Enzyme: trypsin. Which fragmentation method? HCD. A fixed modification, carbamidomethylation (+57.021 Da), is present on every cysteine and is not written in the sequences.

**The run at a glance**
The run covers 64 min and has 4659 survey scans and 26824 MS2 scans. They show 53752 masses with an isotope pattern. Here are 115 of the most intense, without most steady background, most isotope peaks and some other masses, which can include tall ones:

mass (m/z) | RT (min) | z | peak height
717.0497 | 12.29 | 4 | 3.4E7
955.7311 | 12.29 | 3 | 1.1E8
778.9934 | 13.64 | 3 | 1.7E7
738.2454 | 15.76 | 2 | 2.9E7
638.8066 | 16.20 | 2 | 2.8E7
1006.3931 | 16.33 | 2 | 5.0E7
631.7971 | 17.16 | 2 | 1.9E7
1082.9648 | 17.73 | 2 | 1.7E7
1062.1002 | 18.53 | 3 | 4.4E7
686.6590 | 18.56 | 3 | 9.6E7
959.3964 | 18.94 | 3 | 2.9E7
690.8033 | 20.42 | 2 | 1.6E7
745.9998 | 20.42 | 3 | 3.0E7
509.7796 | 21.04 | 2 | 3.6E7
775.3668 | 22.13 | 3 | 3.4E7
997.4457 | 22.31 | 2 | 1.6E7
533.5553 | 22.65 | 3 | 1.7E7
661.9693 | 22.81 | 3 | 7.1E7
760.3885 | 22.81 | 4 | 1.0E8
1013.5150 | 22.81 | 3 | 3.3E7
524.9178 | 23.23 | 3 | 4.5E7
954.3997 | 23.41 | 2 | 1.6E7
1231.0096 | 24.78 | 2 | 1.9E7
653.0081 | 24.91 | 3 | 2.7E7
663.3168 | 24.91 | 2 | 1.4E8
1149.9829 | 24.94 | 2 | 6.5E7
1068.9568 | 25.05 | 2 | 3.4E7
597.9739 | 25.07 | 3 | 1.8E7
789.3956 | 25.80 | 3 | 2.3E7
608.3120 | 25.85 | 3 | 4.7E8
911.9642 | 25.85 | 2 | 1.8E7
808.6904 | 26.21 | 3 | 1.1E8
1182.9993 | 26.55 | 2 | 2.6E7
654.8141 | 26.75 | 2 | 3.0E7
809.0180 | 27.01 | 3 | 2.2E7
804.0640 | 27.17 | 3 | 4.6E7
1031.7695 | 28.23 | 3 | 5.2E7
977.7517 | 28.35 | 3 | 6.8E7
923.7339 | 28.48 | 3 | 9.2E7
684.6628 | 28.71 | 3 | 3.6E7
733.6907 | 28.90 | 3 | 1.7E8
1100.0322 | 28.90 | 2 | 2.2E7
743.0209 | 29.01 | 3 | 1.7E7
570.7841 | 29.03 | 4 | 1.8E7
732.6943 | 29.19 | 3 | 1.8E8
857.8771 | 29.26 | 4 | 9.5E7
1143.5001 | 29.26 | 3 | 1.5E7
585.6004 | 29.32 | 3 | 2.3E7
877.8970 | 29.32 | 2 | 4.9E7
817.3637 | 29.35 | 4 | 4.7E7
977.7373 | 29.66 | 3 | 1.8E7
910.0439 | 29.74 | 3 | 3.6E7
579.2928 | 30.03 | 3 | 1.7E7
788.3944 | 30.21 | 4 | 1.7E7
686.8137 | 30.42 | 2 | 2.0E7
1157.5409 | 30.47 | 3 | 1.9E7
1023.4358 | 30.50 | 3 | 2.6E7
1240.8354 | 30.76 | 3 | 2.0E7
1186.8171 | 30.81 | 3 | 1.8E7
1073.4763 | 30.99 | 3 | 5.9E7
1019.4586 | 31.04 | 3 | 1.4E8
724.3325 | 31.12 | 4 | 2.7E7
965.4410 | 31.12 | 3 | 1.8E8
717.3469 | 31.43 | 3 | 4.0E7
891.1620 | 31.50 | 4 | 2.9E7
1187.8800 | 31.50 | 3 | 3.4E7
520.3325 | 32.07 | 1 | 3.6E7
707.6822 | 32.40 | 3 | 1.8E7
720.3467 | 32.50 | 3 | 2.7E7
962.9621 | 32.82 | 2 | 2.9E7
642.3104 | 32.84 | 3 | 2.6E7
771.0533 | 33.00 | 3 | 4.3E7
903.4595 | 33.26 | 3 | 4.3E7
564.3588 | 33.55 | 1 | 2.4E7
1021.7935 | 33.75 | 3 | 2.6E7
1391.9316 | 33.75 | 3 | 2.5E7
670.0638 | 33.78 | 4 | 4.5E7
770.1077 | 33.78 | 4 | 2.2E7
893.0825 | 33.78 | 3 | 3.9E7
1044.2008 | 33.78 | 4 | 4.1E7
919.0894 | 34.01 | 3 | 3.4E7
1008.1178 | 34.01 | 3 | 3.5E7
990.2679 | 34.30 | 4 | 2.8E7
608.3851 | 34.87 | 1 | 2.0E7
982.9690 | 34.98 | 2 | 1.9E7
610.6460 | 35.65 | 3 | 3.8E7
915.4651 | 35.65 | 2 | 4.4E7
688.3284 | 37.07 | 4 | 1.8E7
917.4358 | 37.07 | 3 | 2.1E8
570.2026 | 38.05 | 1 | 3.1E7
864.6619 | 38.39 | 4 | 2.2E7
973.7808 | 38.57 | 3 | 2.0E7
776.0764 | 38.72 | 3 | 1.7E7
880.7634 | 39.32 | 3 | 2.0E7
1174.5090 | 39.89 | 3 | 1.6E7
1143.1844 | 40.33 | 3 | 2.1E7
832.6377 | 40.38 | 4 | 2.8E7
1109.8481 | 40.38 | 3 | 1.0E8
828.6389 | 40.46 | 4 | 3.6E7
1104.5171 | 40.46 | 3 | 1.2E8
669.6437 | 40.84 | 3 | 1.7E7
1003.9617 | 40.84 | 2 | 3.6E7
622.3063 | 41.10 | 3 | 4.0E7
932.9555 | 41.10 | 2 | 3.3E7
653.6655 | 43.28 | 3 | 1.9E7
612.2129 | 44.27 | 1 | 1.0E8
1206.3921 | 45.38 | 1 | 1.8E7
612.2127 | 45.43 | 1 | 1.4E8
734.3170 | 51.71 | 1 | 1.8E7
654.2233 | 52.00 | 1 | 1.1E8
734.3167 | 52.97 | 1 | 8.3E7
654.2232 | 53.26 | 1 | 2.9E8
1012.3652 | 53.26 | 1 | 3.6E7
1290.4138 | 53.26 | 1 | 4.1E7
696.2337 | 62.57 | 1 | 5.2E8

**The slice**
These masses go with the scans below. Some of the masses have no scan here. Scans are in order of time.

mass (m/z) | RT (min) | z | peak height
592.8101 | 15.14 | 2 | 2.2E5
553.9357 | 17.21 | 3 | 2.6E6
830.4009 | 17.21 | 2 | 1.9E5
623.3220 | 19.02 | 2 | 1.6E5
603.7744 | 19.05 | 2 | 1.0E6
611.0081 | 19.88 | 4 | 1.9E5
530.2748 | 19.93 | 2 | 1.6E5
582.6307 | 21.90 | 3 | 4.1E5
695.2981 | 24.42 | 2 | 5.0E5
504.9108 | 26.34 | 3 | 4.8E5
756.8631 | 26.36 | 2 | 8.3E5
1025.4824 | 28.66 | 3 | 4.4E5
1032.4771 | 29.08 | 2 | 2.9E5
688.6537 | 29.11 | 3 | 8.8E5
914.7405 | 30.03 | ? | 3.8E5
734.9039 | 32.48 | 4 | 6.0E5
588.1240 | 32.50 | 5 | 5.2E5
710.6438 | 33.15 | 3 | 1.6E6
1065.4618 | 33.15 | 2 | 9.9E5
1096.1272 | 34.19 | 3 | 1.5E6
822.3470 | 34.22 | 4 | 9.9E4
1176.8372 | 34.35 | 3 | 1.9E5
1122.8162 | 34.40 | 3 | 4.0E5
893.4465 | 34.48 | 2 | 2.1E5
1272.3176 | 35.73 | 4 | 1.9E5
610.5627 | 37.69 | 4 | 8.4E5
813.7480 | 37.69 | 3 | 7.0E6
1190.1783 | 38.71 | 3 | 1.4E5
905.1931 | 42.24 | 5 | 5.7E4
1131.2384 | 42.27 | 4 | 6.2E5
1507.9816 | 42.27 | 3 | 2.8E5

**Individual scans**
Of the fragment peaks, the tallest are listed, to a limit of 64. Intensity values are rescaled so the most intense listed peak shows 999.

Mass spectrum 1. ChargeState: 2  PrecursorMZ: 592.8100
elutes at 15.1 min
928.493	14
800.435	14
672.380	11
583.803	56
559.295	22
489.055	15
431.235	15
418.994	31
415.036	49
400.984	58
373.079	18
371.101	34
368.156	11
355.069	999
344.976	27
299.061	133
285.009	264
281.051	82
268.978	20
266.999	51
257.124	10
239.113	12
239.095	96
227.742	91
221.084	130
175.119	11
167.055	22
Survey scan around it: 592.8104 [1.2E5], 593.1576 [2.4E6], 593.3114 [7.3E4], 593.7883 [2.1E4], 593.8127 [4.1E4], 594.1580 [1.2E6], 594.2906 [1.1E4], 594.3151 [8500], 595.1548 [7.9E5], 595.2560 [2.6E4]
Proposed peptides:
1) QQQQLQQQR (confidence 0.90)
Fragment assignments: 175.119: y1; 431.235: y3; 559.295: y4; 672.380: y5; 800.435: y6; 928.493: y7; 257.124: b2; 239.113: b2-H2O; 368.156: b3-NH3; 583.803: p-H2O++

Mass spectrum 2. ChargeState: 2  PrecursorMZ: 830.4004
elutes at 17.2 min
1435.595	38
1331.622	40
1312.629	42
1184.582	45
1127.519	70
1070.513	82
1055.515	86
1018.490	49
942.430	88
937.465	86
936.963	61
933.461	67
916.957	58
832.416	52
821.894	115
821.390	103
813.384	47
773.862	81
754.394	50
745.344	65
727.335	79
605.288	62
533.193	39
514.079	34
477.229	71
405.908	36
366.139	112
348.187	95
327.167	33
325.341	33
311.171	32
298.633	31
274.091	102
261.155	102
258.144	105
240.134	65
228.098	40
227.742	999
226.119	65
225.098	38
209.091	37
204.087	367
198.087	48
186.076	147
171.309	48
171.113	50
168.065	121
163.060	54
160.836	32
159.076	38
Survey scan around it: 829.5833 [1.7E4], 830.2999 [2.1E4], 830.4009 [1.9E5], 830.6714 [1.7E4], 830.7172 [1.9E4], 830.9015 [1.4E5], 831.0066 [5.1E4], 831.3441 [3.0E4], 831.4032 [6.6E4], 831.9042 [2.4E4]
Proposed peptides:
1) LGSASSSHTNIQESNK (confidence 0.99)
Fragment assignments: 261.155: y2; 348.187: y3; 477.229: y4; 605.288: y5; 832.416: y7; 933.461: y8; 1070.513: y9; 1331.622: y12; 745.344: y14++; 773.862: y15++; 171.113: b2; 258.144: b3; 727.335: b8; 942.430: b10; 1055.515: b11; 240.134: b3-H2O; 311.171: b4-H2O; 821.390: p-H2O++; 821.894: p-NH3++

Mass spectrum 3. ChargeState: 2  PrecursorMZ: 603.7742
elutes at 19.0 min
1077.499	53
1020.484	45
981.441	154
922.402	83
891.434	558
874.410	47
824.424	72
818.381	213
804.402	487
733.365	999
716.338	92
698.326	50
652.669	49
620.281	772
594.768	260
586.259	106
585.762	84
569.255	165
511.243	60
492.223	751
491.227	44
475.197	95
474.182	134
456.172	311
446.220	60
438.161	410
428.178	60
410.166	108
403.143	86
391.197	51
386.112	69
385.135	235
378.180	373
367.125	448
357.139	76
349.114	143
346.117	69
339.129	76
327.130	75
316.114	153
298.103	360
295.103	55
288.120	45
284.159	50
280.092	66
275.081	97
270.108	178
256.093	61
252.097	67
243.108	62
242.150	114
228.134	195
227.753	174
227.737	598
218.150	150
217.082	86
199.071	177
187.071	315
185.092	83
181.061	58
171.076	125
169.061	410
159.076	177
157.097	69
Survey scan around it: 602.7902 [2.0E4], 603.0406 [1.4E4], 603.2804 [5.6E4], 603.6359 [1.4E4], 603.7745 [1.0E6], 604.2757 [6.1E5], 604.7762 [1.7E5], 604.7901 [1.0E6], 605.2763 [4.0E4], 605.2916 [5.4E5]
Proposed peptides:
1) EGESALQNCAK (confidence 0.99)
Fragment assignments: 218.150: y2; 378.180: y3; 492.223: y4; 620.281: y5; 733.365: y6; 804.402: y7; 891.434: y8; 446.220: y8++; 1020.484: y9; 1077.499: y10; 187.071: b2; 316.114: b3; 403.143: b4; 474.182: b5; 475.197: y4-NH3; 716.338: y6-NH3; 874.410: y8-NH3; 169.061: b2-H2O; 298.103: b3-H2O; 385.135: b4-H2O; 456.172: b5-H2O; 569.255: b6-H2O; 159.076: a2; 288.120: a3; 594.768: p-H2O++; 199.071: int(ES-H2O); 217.082: int(ES); 242.150: int(LQ); 243.108: int(QN); 275.081: int(NC); 346.117: int(NCA)

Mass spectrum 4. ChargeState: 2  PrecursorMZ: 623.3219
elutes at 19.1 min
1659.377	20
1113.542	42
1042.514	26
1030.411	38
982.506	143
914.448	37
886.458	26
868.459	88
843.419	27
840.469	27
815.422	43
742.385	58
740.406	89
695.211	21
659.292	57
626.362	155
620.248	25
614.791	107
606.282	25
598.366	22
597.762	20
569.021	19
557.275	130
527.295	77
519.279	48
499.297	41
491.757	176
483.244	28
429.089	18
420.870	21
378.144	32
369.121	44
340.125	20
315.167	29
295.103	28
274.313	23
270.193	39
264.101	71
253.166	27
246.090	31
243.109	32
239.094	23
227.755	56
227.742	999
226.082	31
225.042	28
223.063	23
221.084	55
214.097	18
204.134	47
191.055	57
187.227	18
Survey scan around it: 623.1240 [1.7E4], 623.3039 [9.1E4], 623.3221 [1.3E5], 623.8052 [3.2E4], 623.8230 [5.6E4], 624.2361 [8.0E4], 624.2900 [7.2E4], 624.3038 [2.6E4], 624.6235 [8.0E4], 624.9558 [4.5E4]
Proposed peptides:
1) RAEMNGLAAQGK (confidence 0.90)
Fragment assignments: 204.134: y2; 659.292: b6; 843.419: b8; 914.448: b9; 1042.514: b10; 315.167: y3-NH3; 815.422: a8; 886.458: a9
Likely co-fragmented peptide: LRQEVNQNMN [z=2] - 264.101: y2; 270.193: b2; 378.144: y3; 527.295: b4; 620.248: y5; 626.362: b5; 740.406: b6; 868.459: b7; 982.506: b8; 1113.542: b9

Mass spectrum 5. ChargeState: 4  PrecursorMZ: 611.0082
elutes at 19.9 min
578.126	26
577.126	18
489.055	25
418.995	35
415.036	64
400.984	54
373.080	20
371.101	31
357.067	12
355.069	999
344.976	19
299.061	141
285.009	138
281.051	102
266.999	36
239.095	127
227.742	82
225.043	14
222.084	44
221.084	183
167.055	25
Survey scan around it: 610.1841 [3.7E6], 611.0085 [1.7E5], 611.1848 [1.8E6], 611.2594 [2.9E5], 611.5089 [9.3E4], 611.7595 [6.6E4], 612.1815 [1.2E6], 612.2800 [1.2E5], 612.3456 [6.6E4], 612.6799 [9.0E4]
Proposed peptides:
1) QQGSDYTSTSEEEYGSHHSSPK (confidence 0.60)
Fragment assignments: none made

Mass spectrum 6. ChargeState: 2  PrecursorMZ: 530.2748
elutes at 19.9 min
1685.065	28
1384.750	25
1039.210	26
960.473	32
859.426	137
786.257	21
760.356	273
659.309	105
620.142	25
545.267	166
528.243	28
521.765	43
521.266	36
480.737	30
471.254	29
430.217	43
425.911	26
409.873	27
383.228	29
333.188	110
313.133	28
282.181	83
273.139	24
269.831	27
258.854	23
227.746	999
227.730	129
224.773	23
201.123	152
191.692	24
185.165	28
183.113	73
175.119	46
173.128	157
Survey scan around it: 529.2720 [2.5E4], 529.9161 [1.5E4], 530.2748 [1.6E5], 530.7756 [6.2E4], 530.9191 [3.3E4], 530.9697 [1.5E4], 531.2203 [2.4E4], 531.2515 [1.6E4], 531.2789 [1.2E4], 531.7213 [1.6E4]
Proposed peptides:
1) VTVTNPDTGR (confidence 0.99)
Fragment assignments: 175.119: y1; 333.188: y3; 545.267: y5; 273.139: y5++; 659.309: y6; 760.356: y7; 859.426: y8; 430.217: y8++; 960.473: y9; 480.737: y9++; 201.123: b2; 528.243: y5-NH3; 183.113: b2-H2O; 282.181: b3-H2O; 383.228: b4-H2O; 173.128: a2; 521.266: p-H2O++; 521.765: p-NH3++

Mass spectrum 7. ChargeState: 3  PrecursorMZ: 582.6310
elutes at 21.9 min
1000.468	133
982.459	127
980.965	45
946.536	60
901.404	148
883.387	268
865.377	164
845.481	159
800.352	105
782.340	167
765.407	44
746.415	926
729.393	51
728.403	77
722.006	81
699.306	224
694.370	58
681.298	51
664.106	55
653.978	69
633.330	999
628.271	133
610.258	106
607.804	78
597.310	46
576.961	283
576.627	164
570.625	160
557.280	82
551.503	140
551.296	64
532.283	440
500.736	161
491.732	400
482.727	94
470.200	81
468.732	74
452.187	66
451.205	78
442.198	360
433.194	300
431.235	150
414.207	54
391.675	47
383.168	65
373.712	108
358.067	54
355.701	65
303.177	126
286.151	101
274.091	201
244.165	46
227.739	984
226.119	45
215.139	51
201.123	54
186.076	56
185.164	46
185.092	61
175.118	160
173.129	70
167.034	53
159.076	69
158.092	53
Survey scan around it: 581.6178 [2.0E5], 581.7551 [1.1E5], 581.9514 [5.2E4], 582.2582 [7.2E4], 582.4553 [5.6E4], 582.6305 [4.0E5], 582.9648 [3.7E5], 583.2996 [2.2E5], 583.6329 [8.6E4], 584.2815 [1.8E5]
Proposed peptides:
1) SASHSSAATTVLTTQQR (confidence 0.99)
Fragment assignments: 175.118: y1; 303.177: y2; 431.235: y3; 532.283: y4; 633.330: y5; 746.415: y6; 373.712: y6++; 845.481: y7; 946.536: y8; 159.076: b2; 383.168: b4; 470.200: b5; 628.271: b7; 699.306: b8; 800.352: b9; 901.404: b10; 451.205: b10++; 1000.468: b11; 500.736: b11++; 557.280: b12++; 607.804: b13++; 158.092: y1-NH3; 286.151: y2-NH3; 414.207: y3-NH3; 728.403: y6-H2O; 729.393: y6-NH3; 551.296: y10-NH3++; 452.187: b5-H2O; 610.258: b7-H2O; 681.298: b8-H2O; 782.340: b9-H2O; 391.675: b9-H2O++; 883.387: b10-H2O; 442.198: b10-H2O++; 982.459: b11-H2O; 491.732: b11-H2O++; 576.627: p-H2O+++; 576.961: p-NH3+++; 173.129: int(TV-CO); 201.123: int(TV); 215.139: int(LT)

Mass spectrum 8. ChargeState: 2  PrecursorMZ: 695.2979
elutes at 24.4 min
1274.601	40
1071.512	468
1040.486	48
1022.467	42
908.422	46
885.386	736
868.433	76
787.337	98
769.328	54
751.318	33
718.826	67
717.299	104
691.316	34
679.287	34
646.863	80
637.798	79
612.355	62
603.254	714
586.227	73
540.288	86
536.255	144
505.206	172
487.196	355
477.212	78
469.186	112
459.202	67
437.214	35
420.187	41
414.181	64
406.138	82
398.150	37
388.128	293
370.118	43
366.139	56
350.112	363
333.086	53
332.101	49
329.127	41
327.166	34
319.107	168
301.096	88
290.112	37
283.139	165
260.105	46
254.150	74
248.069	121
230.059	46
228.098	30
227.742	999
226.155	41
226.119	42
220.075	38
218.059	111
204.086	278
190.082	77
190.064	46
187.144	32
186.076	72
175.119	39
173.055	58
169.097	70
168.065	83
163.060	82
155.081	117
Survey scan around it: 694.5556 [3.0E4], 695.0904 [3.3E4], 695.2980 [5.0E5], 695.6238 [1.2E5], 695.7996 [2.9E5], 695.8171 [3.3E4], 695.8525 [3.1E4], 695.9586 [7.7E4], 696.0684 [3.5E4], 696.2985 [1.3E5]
Proposed peptides:
1) CSASVPANPGVCGN (confidence 0.99)
Fragment assignments: 190.082: y2; 350.112: y3; 603.254: y6; 717.299: y7; 885.386: y9; 248.069: b2; 319.107: b3; 406.138: b4; 505.206: b5; 787.337: b8; 1040.486: b11; 173.055: y2-NH3; 332.101: y3-H2O; 333.086: y3-NH3; 586.227: y6-NH3; 230.059: b2-H2O; 301.096: b3-H2O; 388.128: b4-H2O; 487.196: b5-H2O; 769.328: b8-H2O; 1022.467: b11-H2O; 220.075: a2; 477.212: a5; 155.081: int(PG); 169.097: int(PA); 190.064: int(CG-CO); 218.059: int(CG); 254.150: int(PGV); 260.105: int(VC); 283.139: int(PAN); 414.181: int(PGVC); 437.214: int(PANPG)

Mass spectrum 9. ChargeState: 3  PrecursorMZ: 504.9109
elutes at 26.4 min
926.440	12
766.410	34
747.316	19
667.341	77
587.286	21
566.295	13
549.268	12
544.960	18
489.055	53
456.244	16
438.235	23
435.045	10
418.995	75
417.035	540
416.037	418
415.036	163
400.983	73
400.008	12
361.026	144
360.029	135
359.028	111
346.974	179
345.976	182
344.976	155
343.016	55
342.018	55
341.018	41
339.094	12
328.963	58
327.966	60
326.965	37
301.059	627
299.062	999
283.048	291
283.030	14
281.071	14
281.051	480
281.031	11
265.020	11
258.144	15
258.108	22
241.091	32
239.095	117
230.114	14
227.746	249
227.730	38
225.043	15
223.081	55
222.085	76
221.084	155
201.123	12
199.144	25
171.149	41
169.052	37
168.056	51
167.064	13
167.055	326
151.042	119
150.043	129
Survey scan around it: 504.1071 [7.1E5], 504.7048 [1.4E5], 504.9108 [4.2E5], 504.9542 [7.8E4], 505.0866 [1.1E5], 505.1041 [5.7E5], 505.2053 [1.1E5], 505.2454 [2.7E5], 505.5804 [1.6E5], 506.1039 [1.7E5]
Proposed peptides:
1) VVEQMCVTQYQK (confidence 0.90)
Fragment assignments: 438.235: y3; 566.295: y4; 667.341: y5; 766.410: y6; 926.440: y7; 199.144: b2; 456.244: b4; 587.286: b5; 747.316: b6; 258.144: y2-NH3; 549.268: y4-NH3; 171.149: a2

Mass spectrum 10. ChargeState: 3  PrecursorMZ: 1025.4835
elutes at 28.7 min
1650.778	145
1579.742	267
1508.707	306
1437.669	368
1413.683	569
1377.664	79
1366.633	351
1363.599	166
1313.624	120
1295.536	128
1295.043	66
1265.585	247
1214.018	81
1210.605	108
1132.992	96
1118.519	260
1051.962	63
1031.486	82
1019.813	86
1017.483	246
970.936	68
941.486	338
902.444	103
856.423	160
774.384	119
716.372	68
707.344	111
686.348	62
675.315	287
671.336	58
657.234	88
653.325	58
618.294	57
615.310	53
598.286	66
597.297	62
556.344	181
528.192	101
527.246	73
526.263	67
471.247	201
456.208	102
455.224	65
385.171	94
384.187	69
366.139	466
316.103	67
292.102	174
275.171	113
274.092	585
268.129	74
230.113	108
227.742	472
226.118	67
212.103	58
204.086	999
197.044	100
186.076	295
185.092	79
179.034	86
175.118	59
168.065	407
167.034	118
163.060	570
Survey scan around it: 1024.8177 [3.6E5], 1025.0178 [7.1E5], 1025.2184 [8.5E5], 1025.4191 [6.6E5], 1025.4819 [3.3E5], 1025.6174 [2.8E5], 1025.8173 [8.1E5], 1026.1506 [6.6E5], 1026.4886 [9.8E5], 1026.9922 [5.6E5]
Proposed peptides:
1) ATQSPSVSSSSSGAEPSTLGGGGGSPGACPALGAK (confidence 0.60)
Fragment assignments: 275.171: y3; 556.344: y6; 716.372: y7; 941.486: y10; 471.247: y10++; 1313.624: y16; 856.423: y20++; 671.336: b7; 1363.599: b15; 653.325: b7-H2O; 1019.813: p-NH3+++

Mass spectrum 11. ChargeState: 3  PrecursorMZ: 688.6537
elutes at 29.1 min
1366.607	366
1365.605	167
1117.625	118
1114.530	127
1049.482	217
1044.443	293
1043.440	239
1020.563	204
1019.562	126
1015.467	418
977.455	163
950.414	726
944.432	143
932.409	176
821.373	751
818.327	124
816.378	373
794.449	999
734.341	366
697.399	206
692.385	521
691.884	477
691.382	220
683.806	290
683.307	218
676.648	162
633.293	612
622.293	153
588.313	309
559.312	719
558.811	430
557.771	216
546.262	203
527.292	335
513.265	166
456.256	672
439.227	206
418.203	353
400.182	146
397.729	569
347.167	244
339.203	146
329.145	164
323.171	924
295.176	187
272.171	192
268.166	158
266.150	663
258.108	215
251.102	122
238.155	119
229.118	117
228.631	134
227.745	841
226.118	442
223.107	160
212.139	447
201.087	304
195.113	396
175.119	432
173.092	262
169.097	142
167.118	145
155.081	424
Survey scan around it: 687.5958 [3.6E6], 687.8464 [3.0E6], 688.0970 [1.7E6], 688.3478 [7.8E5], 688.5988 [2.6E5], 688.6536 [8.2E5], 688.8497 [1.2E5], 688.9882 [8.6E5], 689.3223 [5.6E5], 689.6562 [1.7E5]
Proposed peptides:
1) AEGAALSN(+0.98)ATGAVESTSQAGDR (confidence 0.90)
Fragment assignments: 175.119: y1; 347.167: y3; 418.203: y4; 546.262: y5; 633.293: y6; 734.341: y7; 821.373: y8; 950.414: y9; 1049.482: y10; 201.087: b2; 258.108: b3; 329.145: b4; 400.182: b5; 513.265: b6; 944.432: b11; 1015.467: b12; 1114.530: b13; 932.409: y9-H2O; 173.092: a2

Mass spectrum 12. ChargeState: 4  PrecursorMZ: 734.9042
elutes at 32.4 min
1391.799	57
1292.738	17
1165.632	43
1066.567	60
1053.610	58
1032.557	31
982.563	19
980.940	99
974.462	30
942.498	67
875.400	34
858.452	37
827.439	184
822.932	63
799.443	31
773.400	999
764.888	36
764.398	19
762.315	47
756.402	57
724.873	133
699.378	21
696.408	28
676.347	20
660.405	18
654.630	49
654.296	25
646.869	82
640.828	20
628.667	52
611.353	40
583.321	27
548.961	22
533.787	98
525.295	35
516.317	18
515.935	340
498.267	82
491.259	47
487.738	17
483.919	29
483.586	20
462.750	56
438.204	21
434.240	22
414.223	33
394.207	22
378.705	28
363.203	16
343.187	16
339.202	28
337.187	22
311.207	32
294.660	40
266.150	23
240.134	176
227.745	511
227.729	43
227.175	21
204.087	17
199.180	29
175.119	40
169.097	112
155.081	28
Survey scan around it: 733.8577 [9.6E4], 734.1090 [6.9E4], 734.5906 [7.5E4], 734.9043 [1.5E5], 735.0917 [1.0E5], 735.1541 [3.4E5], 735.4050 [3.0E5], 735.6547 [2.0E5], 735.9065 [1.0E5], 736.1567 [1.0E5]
Proposed peptides:
1) LLPPPAAGPPAAPAAVPPAACPPRPTAPASR (confidence 0.90)
Fragment assignments: 175.119: y1; 699.378: y7; 525.295: y10++; 640.828: y12++; 676.347: y13++; 724.873: y14++; 483.586: y14+++; 773.400: y15++; 515.935: y15+++; 822.932: y16++; 548.961: y16+++; 858.452: y17++; 942.498: y19++; 628.667: y19+++; 227.175: b2; 660.405: b7; 982.563: b11; 1053.610: b12; 1292.738: b15; 1391.799: b16; 1032.557: y10-NH3; 764.398: y15-H2O++; 764.888: y15-NH3++; 199.180: a2; 155.081: int(GP); 169.097: int(PA); 240.134: int(PAA); 266.150: int(PPA); 337.187: int(PPAA); 339.202: int(PAAV); 363.203: int(PPPA); 394.207: int(PPAAG); 434.240: int(PPPAA); 491.259: int(PPPAAG); 483.919: y14+++ 13C

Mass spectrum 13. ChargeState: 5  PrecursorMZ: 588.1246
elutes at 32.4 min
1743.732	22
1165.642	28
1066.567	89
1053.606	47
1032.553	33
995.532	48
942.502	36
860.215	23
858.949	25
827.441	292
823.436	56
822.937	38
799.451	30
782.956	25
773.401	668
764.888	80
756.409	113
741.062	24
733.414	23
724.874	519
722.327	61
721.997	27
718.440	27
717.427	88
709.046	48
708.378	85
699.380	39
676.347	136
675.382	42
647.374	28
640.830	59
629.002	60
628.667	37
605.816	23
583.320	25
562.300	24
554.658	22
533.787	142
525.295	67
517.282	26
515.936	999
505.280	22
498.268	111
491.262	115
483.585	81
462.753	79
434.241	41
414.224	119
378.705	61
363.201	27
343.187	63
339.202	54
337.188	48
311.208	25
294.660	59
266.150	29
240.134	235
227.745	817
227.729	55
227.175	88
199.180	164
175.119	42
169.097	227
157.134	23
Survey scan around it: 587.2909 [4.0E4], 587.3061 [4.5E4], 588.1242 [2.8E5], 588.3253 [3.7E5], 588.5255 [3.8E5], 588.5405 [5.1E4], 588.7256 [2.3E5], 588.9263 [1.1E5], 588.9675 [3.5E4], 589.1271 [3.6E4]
Same neutral mass as scan 12, in a different charge state and at about the same time. Shared peaks include that scan's y13++, y14++, y14+++, y15++, y15+++, y16++, y19++ and y19+++.
Proposed peptides:
1) LLPPPAAGPPAAPAAVPPAACPPRPTAPASR (confidence 0.90)
Fragment assignments: 175.119: y1; 699.380: y7; 525.295: y10++; 640.830: y12++; 676.347: y13++; 724.874: y14++; 483.585: y14+++; 773.401: y15++; 515.936: y15+++; 822.937: y16++; 942.502: y19++; 628.667: y19+++; 708.378: y22+++; 227.175: b2; 717.427: b8; 1053.606: b12; 1032.553: y10-NH3; 764.888: y15-NH3++; 199.180: a2; 169.097: int(PA); 240.134: int(PAA); 266.150: int(PPA); 337.188: int(PPAA); 339.202: int(PAAV); 363.201: int(PPPA); 434.241: int(PPPAA); 491.262: int(PPPAAG); 505.280: int(PPAAPA); 629.002: y19+++ 13C; 823.436: y16++ 13C

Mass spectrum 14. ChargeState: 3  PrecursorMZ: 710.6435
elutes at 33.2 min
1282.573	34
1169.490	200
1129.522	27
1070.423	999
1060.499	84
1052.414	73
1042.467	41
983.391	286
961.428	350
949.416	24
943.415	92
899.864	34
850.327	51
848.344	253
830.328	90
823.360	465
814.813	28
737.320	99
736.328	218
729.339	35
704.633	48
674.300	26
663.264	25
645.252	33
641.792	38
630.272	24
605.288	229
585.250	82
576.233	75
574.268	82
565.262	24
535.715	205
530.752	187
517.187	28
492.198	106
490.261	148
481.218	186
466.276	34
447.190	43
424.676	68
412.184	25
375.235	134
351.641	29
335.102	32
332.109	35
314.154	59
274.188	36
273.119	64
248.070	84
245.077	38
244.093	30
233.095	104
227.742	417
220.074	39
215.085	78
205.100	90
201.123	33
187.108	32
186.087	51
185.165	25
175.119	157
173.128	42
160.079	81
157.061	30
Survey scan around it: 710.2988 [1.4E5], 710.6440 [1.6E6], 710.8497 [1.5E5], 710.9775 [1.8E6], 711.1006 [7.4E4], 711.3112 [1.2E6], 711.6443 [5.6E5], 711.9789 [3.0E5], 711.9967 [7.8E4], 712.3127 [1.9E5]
Proposed peptides:
1) MTVDESGQLVSCSMDDTVR (confidence 0.99)
Fragment assignments: 175.119: y1; 274.188: y2; 375.235: y3; 490.261: y4; 605.288: y5; 736.328: y6; 823.360: y7; 412.184: y7++; 983.391: y8; 492.198: y8++; 1070.423: y9; 535.715: y9++; 1169.490: y10; 585.250: y10++; 1282.573: y11; 641.792: y11++; 949.416: y17++; 233.095: b2; 447.190: b4; 576.233: b5; 663.264: b6; 848.344: b8; 961.428: b9; 1060.499: b10; 1052.414: y9-H2O; 215.085: b2-H2O; 314.154: b3-H2O; 645.252: b6-H2O; 830.328: b8-H2O; 943.415: b9-H2O; 1129.522: b11-H2O; 205.100: a2; 704.633: p-H2O+++; 173.128: int(TV-CO); 186.087: int(GQ); 187.108: int(VS); 201.123: int(TV); 220.074: int(SC-CO); 245.077: int(DE); 248.070: int(SC); 273.119: int(SGQ); 332.109: int(DES); 335.102: int(SCS)

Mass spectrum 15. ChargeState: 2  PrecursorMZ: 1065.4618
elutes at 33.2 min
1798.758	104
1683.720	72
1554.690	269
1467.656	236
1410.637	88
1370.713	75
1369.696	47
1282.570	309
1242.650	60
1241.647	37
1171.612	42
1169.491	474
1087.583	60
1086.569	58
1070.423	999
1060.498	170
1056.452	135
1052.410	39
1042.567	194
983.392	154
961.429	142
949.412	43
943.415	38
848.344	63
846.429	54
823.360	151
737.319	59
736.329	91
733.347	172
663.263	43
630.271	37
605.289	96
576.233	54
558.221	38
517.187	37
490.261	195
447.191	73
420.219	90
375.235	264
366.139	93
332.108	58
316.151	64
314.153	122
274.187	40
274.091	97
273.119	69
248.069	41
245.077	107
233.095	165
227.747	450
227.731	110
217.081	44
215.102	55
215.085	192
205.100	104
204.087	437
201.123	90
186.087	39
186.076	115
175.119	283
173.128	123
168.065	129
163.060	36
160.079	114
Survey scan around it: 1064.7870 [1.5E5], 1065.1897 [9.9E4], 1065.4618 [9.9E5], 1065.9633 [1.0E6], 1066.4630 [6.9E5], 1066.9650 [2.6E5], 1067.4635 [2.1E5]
Same neutral mass as scan 14, at another charge and at about the same time. Shared peaks include scan 14's y5, y6, y7, y8, y9, y10, y11 and y17++.
Proposed peptides:
1) MTVDESGQLVSCSMDDTVR (confidence 0.99)
Fragment assignments: 175.119: y1; 274.187: y2; 375.235: y3; 490.261: y4; 605.289: y5; 736.329: y6; 823.360: y7; 983.392: y8; 1070.423: y9; 1169.491: y10; 1282.570: y11; 1410.637: y12; 1467.656: y13; 1554.690: y14; 1683.720: y15; 1798.758: y16; 949.412: y17++; 233.095: b2; 447.191: b4; 576.233: b5; 663.263: b6; 848.344: b8; 961.429: b9; 1060.498: b10; 1052.410: y9-H2O; 215.085: b2-H2O; 314.153: b3-H2O; 558.221: b5-H2O; 943.415: b9-H2O; 205.100: a2; 1056.452: p-H2O++; 173.128: int(TV-CO); 186.087: int(GQ); 201.123: int(TV); 215.102: int(VD); 217.081: int(ES); 245.077: int(DE); 248.069: int(SC); 273.119: int(SGQ); 316.151: int(TVD); 332.108: int(DES)

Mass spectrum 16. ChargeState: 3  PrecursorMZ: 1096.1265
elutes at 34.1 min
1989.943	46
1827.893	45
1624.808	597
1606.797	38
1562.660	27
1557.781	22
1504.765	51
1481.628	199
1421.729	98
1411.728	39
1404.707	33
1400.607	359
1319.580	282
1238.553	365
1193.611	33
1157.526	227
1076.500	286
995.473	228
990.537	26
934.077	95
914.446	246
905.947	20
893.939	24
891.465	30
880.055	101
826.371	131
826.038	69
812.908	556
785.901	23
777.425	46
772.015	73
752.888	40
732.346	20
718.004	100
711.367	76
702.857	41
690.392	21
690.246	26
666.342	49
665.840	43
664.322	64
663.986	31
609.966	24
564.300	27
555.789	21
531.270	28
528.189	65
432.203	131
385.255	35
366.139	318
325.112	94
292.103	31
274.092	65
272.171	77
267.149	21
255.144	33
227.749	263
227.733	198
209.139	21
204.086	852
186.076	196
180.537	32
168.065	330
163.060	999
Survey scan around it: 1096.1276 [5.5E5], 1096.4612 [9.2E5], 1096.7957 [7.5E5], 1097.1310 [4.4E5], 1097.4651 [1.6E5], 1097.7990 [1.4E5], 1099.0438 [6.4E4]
Proposed peptides:
1) FFHVNSSAFLPR carrying about 1865 Da of N-glycan of unsettled composition (confidence 0.90)
Fragment assignments: 272.171: y2; 385.255: y3; 690.392: y6; 777.425: y7; 891.465: y8; 990.537: y9; 564.300: y10++; 432.203: b3; 531.270: b4; 732.346: b6; 255.144: y2-NH3; 555.789: y10-NH3++; 267.149: a2; 168.065: HexNAc-2H2O oxonium; 186.076: HexNAc-H2O oxonium; 204.086: HexNAc oxonium; 366.139: HexHexNAc oxonium; 528.189: Hex2HexNAc oxonium; 609.966: Y2+++; 663.986: Y3+++; 711.367: Y0++; 718.004: Y4+++; 772.015: Y5+++; 812.908: Y1++; 914.446: Y2++; 995.473: Y3++; 1076.500: Y4++; 1157.526: Y5++; 1421.729: Y0; 1624.808: Y1; 1827.893: Y2; 1989.943: Y3; 664.322: Y3+++ 13C

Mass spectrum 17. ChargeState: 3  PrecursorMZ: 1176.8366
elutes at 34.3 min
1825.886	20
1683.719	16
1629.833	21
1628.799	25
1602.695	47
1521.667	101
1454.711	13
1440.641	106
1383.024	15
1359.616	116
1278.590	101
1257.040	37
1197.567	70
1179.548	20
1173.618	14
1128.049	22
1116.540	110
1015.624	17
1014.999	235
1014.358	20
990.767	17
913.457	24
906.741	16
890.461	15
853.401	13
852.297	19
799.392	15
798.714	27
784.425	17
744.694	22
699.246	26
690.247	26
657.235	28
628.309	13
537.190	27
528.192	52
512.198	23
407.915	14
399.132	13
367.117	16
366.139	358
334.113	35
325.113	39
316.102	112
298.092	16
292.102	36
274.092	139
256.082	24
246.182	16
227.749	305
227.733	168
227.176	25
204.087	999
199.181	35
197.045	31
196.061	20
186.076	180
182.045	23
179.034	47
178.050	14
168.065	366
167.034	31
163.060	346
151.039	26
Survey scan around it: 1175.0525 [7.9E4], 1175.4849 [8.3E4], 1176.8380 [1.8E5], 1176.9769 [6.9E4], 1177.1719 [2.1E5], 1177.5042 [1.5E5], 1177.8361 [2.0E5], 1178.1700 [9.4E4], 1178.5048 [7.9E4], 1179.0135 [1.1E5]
Proposed peptides:
1) LLFFDNYEHNTSVVK carrying about 1703 Da of N-glycan of unsettled composition (confidence 0.90)
Fragment assignments: 246.182: y2; 784.425: y7; 227.176: b2; 1179.548: b9; 199.181: a2; 168.065: HexNAc-2H2O oxonium; 186.076: HexNAc-H2O oxonium; 204.087: HexNAc oxonium; 366.139: HexHexNAc oxonium; 528.192: Hex2HexNAc oxonium; 744.694: Y2+++; 798.714: Y3+++; 906.741: Y5+++; 1014.999: Y1++; 1116.540: Y2++; 1197.567: Y3++; 1278.590: Y4++; 1359.616: Y5++

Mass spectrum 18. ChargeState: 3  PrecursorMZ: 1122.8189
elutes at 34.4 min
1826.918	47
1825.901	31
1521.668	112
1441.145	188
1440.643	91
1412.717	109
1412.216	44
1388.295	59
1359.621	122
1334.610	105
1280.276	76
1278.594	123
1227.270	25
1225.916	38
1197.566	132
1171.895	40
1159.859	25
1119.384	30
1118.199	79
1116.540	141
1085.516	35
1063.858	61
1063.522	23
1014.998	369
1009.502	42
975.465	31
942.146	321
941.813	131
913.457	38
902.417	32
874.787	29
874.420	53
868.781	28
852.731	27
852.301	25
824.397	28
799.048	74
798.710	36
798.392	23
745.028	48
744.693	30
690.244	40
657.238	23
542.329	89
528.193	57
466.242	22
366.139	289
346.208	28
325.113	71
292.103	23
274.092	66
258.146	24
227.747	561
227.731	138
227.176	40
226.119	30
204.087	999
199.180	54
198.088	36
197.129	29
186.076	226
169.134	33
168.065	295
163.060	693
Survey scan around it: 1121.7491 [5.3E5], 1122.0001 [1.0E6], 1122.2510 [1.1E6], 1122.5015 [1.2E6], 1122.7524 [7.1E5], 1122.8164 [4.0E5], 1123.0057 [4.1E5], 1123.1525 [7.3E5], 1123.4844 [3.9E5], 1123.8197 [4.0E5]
Proposed peptides: unassigned

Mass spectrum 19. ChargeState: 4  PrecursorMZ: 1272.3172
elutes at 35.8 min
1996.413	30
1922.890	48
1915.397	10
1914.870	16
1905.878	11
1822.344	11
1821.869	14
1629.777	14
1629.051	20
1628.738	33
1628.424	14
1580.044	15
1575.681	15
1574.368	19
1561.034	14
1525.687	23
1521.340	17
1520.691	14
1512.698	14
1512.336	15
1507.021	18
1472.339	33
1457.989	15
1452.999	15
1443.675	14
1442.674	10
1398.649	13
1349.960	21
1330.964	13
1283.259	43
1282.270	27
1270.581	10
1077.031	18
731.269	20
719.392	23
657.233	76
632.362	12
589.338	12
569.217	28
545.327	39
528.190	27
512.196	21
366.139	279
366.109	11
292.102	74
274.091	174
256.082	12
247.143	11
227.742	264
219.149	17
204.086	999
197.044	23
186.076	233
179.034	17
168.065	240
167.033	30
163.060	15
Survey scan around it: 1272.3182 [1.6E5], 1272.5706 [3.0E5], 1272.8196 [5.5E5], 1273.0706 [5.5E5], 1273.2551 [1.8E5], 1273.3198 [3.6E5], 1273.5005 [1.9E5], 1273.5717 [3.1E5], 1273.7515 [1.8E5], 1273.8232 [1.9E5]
Proposed peptides: no reliable match

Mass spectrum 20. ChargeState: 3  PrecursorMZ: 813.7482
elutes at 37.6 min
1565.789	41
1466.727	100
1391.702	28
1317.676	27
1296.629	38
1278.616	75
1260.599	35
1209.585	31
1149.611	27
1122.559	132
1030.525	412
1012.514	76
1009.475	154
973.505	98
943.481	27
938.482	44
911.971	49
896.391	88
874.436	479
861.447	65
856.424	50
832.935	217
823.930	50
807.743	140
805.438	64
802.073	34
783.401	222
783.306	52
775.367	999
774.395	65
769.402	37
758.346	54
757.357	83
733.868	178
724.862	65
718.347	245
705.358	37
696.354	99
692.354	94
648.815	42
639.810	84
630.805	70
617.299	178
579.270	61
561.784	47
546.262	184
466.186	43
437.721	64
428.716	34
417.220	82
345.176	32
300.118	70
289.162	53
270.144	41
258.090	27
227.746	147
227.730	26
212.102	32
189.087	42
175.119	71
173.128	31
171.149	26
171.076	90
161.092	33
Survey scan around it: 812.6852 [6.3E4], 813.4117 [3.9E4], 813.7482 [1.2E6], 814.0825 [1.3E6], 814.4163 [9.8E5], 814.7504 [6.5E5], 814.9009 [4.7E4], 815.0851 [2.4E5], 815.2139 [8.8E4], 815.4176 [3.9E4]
Proposed peptides:
1) STEPCAHLLISSIGVVGTAEQNR (confidence 0.99)
Fragment assignments: 175.119: y1; 289.162: y2; 417.220: y3; 546.262: y4; 617.299: y5; 718.347: y6; 775.367: y7; 874.436: y8; 437.721: y8++; 973.505: y9; 1030.525: y10; 1317.676: y13; 189.087: b2; 783.306: b7; 896.391: b8; 1009.475: b9; 1122.559: b10; 561.784: b10++; 1209.585: b11; 1296.629: b12; 648.815: b12++; 705.358: b13++; 1466.727: b14; 733.868: b14++; 1565.789: b15; 783.401: b15++; 832.935: b16++; 861.447: b17++; 911.971: b18++; 757.357: y7-H2O; 758.346: y7-NH3; 856.424: y8-H2O; 428.716: y8-H2O++; 1012.514: y10-H2O; 171.076: b2-H2O; 300.118: b3-H2O; 1278.616: b12-H2O; 639.810: b12-H2O++; 1391.702: b13-H2O; 696.354: b13-H2O++; 724.862: b14-H2O++; 774.395: b15-H2O++; 823.930: b16-H2O++; 938.482: b19-H2O++; 161.092: a2; 807.743: p-H2O+++; 258.090: int(PC); 345.176: int(SSIG); 466.186: int(PCAH); 579.270: int(PCAHL); 692.354: int(PCAHLL)

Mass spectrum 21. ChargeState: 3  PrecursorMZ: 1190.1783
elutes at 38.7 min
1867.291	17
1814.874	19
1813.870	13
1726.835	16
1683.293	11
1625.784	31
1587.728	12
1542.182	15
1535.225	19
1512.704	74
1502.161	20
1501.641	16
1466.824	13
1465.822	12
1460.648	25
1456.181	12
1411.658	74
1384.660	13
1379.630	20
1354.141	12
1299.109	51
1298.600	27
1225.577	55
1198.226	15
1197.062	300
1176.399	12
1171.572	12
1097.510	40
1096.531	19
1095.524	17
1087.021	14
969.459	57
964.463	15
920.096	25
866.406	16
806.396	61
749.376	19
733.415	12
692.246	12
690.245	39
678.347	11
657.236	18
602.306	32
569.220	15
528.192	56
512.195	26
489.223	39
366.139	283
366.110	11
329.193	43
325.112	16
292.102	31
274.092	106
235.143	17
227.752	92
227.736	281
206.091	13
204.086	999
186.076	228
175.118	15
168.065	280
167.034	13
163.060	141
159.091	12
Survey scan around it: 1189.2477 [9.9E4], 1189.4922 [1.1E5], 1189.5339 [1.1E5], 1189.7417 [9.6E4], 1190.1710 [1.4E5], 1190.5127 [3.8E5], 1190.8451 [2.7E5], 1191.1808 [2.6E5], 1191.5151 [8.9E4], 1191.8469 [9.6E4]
Proposed peptides:
1) VYNSTLTWQQYGFLCGPR with an N-glycan of about 1378 Da, composition not settled (confidence 0.90)
Fragment assignments: 175.118: y1; 329.193: y3; 489.223: y4; 602.306: y5; 749.376: y6; 806.396: y7; 969.459: y8; 1097.510: y9; 1225.577: y10; 1411.658: y11; 1512.704: y12; 1625.784: y13; 1726.835: y14; 1813.870: y15; 964.463: y16++; 678.347: b6; 1384.660: b11; 235.143: a2; 168.065: HexNAc-2H2O oxonium; 186.076: HexNAc-H2O oxonium; 204.086: HexNAc oxonium; 366.139: HexHexNAc oxonium; 528.192: Hex2HexNAc oxonium; 920.096: Y3+++; 1095.524: Y0++; 1197.062: Y1++; 1298.600: Y2++; 1379.630: Y3++; 1460.648: Y4++; 159.091: imm(W); 1299.109: Y2++ 13C; 1814.874: y15 13C

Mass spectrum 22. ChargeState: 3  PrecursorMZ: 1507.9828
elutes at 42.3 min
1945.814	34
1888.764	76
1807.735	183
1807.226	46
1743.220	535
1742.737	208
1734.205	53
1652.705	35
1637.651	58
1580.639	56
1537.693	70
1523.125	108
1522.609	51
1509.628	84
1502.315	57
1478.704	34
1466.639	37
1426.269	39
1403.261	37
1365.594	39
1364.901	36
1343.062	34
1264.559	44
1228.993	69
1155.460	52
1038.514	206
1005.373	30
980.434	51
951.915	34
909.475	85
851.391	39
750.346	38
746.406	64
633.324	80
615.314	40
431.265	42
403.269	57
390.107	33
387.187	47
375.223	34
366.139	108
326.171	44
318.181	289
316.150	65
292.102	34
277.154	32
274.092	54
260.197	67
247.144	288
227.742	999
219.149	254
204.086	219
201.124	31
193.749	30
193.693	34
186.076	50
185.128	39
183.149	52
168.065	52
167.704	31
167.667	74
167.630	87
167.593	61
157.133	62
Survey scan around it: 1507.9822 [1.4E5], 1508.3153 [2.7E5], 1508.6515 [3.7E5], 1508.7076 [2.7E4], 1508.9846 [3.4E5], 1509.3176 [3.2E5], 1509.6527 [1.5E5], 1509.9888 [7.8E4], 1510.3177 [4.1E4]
Proposed peptides:
1) FVAISDLYEPIDDGSESQVFCSCSYDATTHFETTCNDIK (confidence 0.99)
Fragment assignments: 260.197: y2; 375.223: y3; 750.346: y6; 851.391: y7; 980.434: y8; 1264.559: y10; 1537.693: y13; 1652.705: y14; 951.915: y16++; 1155.460: y19++; 1228.993: y20++; 1522.609: y26++; 1637.651: y28++; 1807.226: y31++; 1888.764: y32++; 247.144: b2; 318.181: b3; 431.265: b4; 633.324: b6; 746.406: b7; 909.475: b8; 1038.514: b9; 1478.704: b13; 316.150: y5-H2O++; 1734.205: y30-NH3++; 615.314: b6-H2O; 219.149: a2; 403.269: a4; 1502.315: p-NH3+++; 157.133: int(AI-CO); 185.128: int(AI); 201.124: int(IS); 277.154: int(LY); 326.171: int(PID); 387.187: int(AISD); 390.107: int(CND); 1807.735: y31++ 13C

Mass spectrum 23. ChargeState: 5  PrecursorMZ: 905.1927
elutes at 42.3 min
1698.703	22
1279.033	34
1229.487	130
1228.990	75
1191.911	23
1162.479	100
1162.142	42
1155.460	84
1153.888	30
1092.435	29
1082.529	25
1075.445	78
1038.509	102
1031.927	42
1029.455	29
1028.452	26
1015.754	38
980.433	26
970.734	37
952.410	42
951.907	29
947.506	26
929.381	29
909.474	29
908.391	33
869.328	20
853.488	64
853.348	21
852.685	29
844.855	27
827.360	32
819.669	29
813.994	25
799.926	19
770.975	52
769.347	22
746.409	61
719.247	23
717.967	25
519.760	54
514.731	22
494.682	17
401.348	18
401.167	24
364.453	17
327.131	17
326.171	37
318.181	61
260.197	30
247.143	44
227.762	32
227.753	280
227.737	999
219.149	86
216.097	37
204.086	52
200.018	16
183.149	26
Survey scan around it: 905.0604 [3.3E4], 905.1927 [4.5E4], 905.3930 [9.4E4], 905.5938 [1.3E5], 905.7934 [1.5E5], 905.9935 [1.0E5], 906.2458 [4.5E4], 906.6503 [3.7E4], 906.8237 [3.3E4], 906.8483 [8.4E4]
The same neutral mass as scan 22, at another charge and at about the same time. The peaks in common include that scan's b7, b8, b9, y2, y8, y16++, y19++ and y20++.
Proposed peptides:
1) FVAISDLYEPIDDGSESQVFCSCSYDATTHFETTCNDIK (confidence 0.90)
Fragment assignments: 260.197: y2; 980.433: y8; 769.347: y13++; 908.391: y15++; 951.907: y16++; 1031.927: y17++; 1075.445: y18++; 1155.460: y19++; 1228.990: y20++; 819.669: y20+++; 852.685: y21+++; 1162.142: y30+++; 247.143: b2; 318.181: b3; 746.409: b7; 909.474: b8; 1038.509: b9; 219.149: a2; 326.171: int(PID); 401.167: int(IDDG); 952.410: y16++ 13C; 1162.479: y30+++ 13C; 1229.487: y20++ 13C

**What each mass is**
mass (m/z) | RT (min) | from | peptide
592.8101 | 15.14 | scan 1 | QQQQLQQQR
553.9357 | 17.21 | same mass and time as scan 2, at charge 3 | LGSASSSHTNIQESNK
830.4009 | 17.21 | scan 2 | LGSASSSHTNIQESNK
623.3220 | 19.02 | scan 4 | RAEMNGLAAQGK
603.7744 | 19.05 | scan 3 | EGESALQNCAK
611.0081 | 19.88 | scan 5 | QQGSDYTSTSEEEYGSHHSSPK (uncertain)
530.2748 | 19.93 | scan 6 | VTVTNPDTGR
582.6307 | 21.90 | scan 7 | SASHSSAATTVLTTQQR
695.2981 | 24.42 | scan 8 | CSASVPANPGVCGN
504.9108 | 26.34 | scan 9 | VVEQMCVTQYQK
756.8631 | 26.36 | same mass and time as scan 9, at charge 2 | VVEQMCVTQYQK
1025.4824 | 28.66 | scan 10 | ATQSPSVSSSSSGAEPSTLGGGGGSPGACPALGAK (uncertain)
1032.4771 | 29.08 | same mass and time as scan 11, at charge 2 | AEGAALSN(+0.98)ATGAVESTSQAGDR
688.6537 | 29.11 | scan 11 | AEGAALSN(+0.98)ATGAVESTSQAGDR
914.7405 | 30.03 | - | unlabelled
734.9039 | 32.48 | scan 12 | LLPPPAAGPPAAPAAVPPAACPPRPTAPASR
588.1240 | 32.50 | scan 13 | LLPPPAAGPPAAPAAVPPAACPPRPTAPASR
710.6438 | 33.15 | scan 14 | MTVDESGQLVSCSMDDTVR
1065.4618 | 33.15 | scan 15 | MTVDESGQLVSCSMDDTVR
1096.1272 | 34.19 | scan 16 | FFHVNSSAFLPR carrying about 1865 Da of N-glycan of unsettled composition
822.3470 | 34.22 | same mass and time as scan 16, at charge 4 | FFHVNSSAFLPR, glycosylated (about 1865 Da of glycan, composition uncertain)
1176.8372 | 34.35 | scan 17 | LLFFDNYEHNTSVVK carrying about 1703 Da of N-glycan of unsettled composition
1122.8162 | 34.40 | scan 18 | unlabelled
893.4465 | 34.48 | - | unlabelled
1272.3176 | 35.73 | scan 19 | unlabelled
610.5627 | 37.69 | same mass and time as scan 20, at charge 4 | STEPCAHLLISSIGVVGTAEQNR
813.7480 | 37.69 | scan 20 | STEPCAHLLISSIGVVGTAEQNR
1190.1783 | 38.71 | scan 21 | VYNSTLTWQQYGFLCGPR, glycosylated (about 1378 Da of glycan, composition uncertain)
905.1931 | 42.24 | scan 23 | FVAISDLYEPIDDGSESQVFCSCSYDATTHFETTCNDIK
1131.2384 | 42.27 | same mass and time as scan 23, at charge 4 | FVAISDLYEPIDDGSESQVFCSCSYDATTHFETTCNDIK
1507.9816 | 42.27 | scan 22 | FVAISDLYEPIDDGSESQVFCSCSYDATTHFETTCNDIK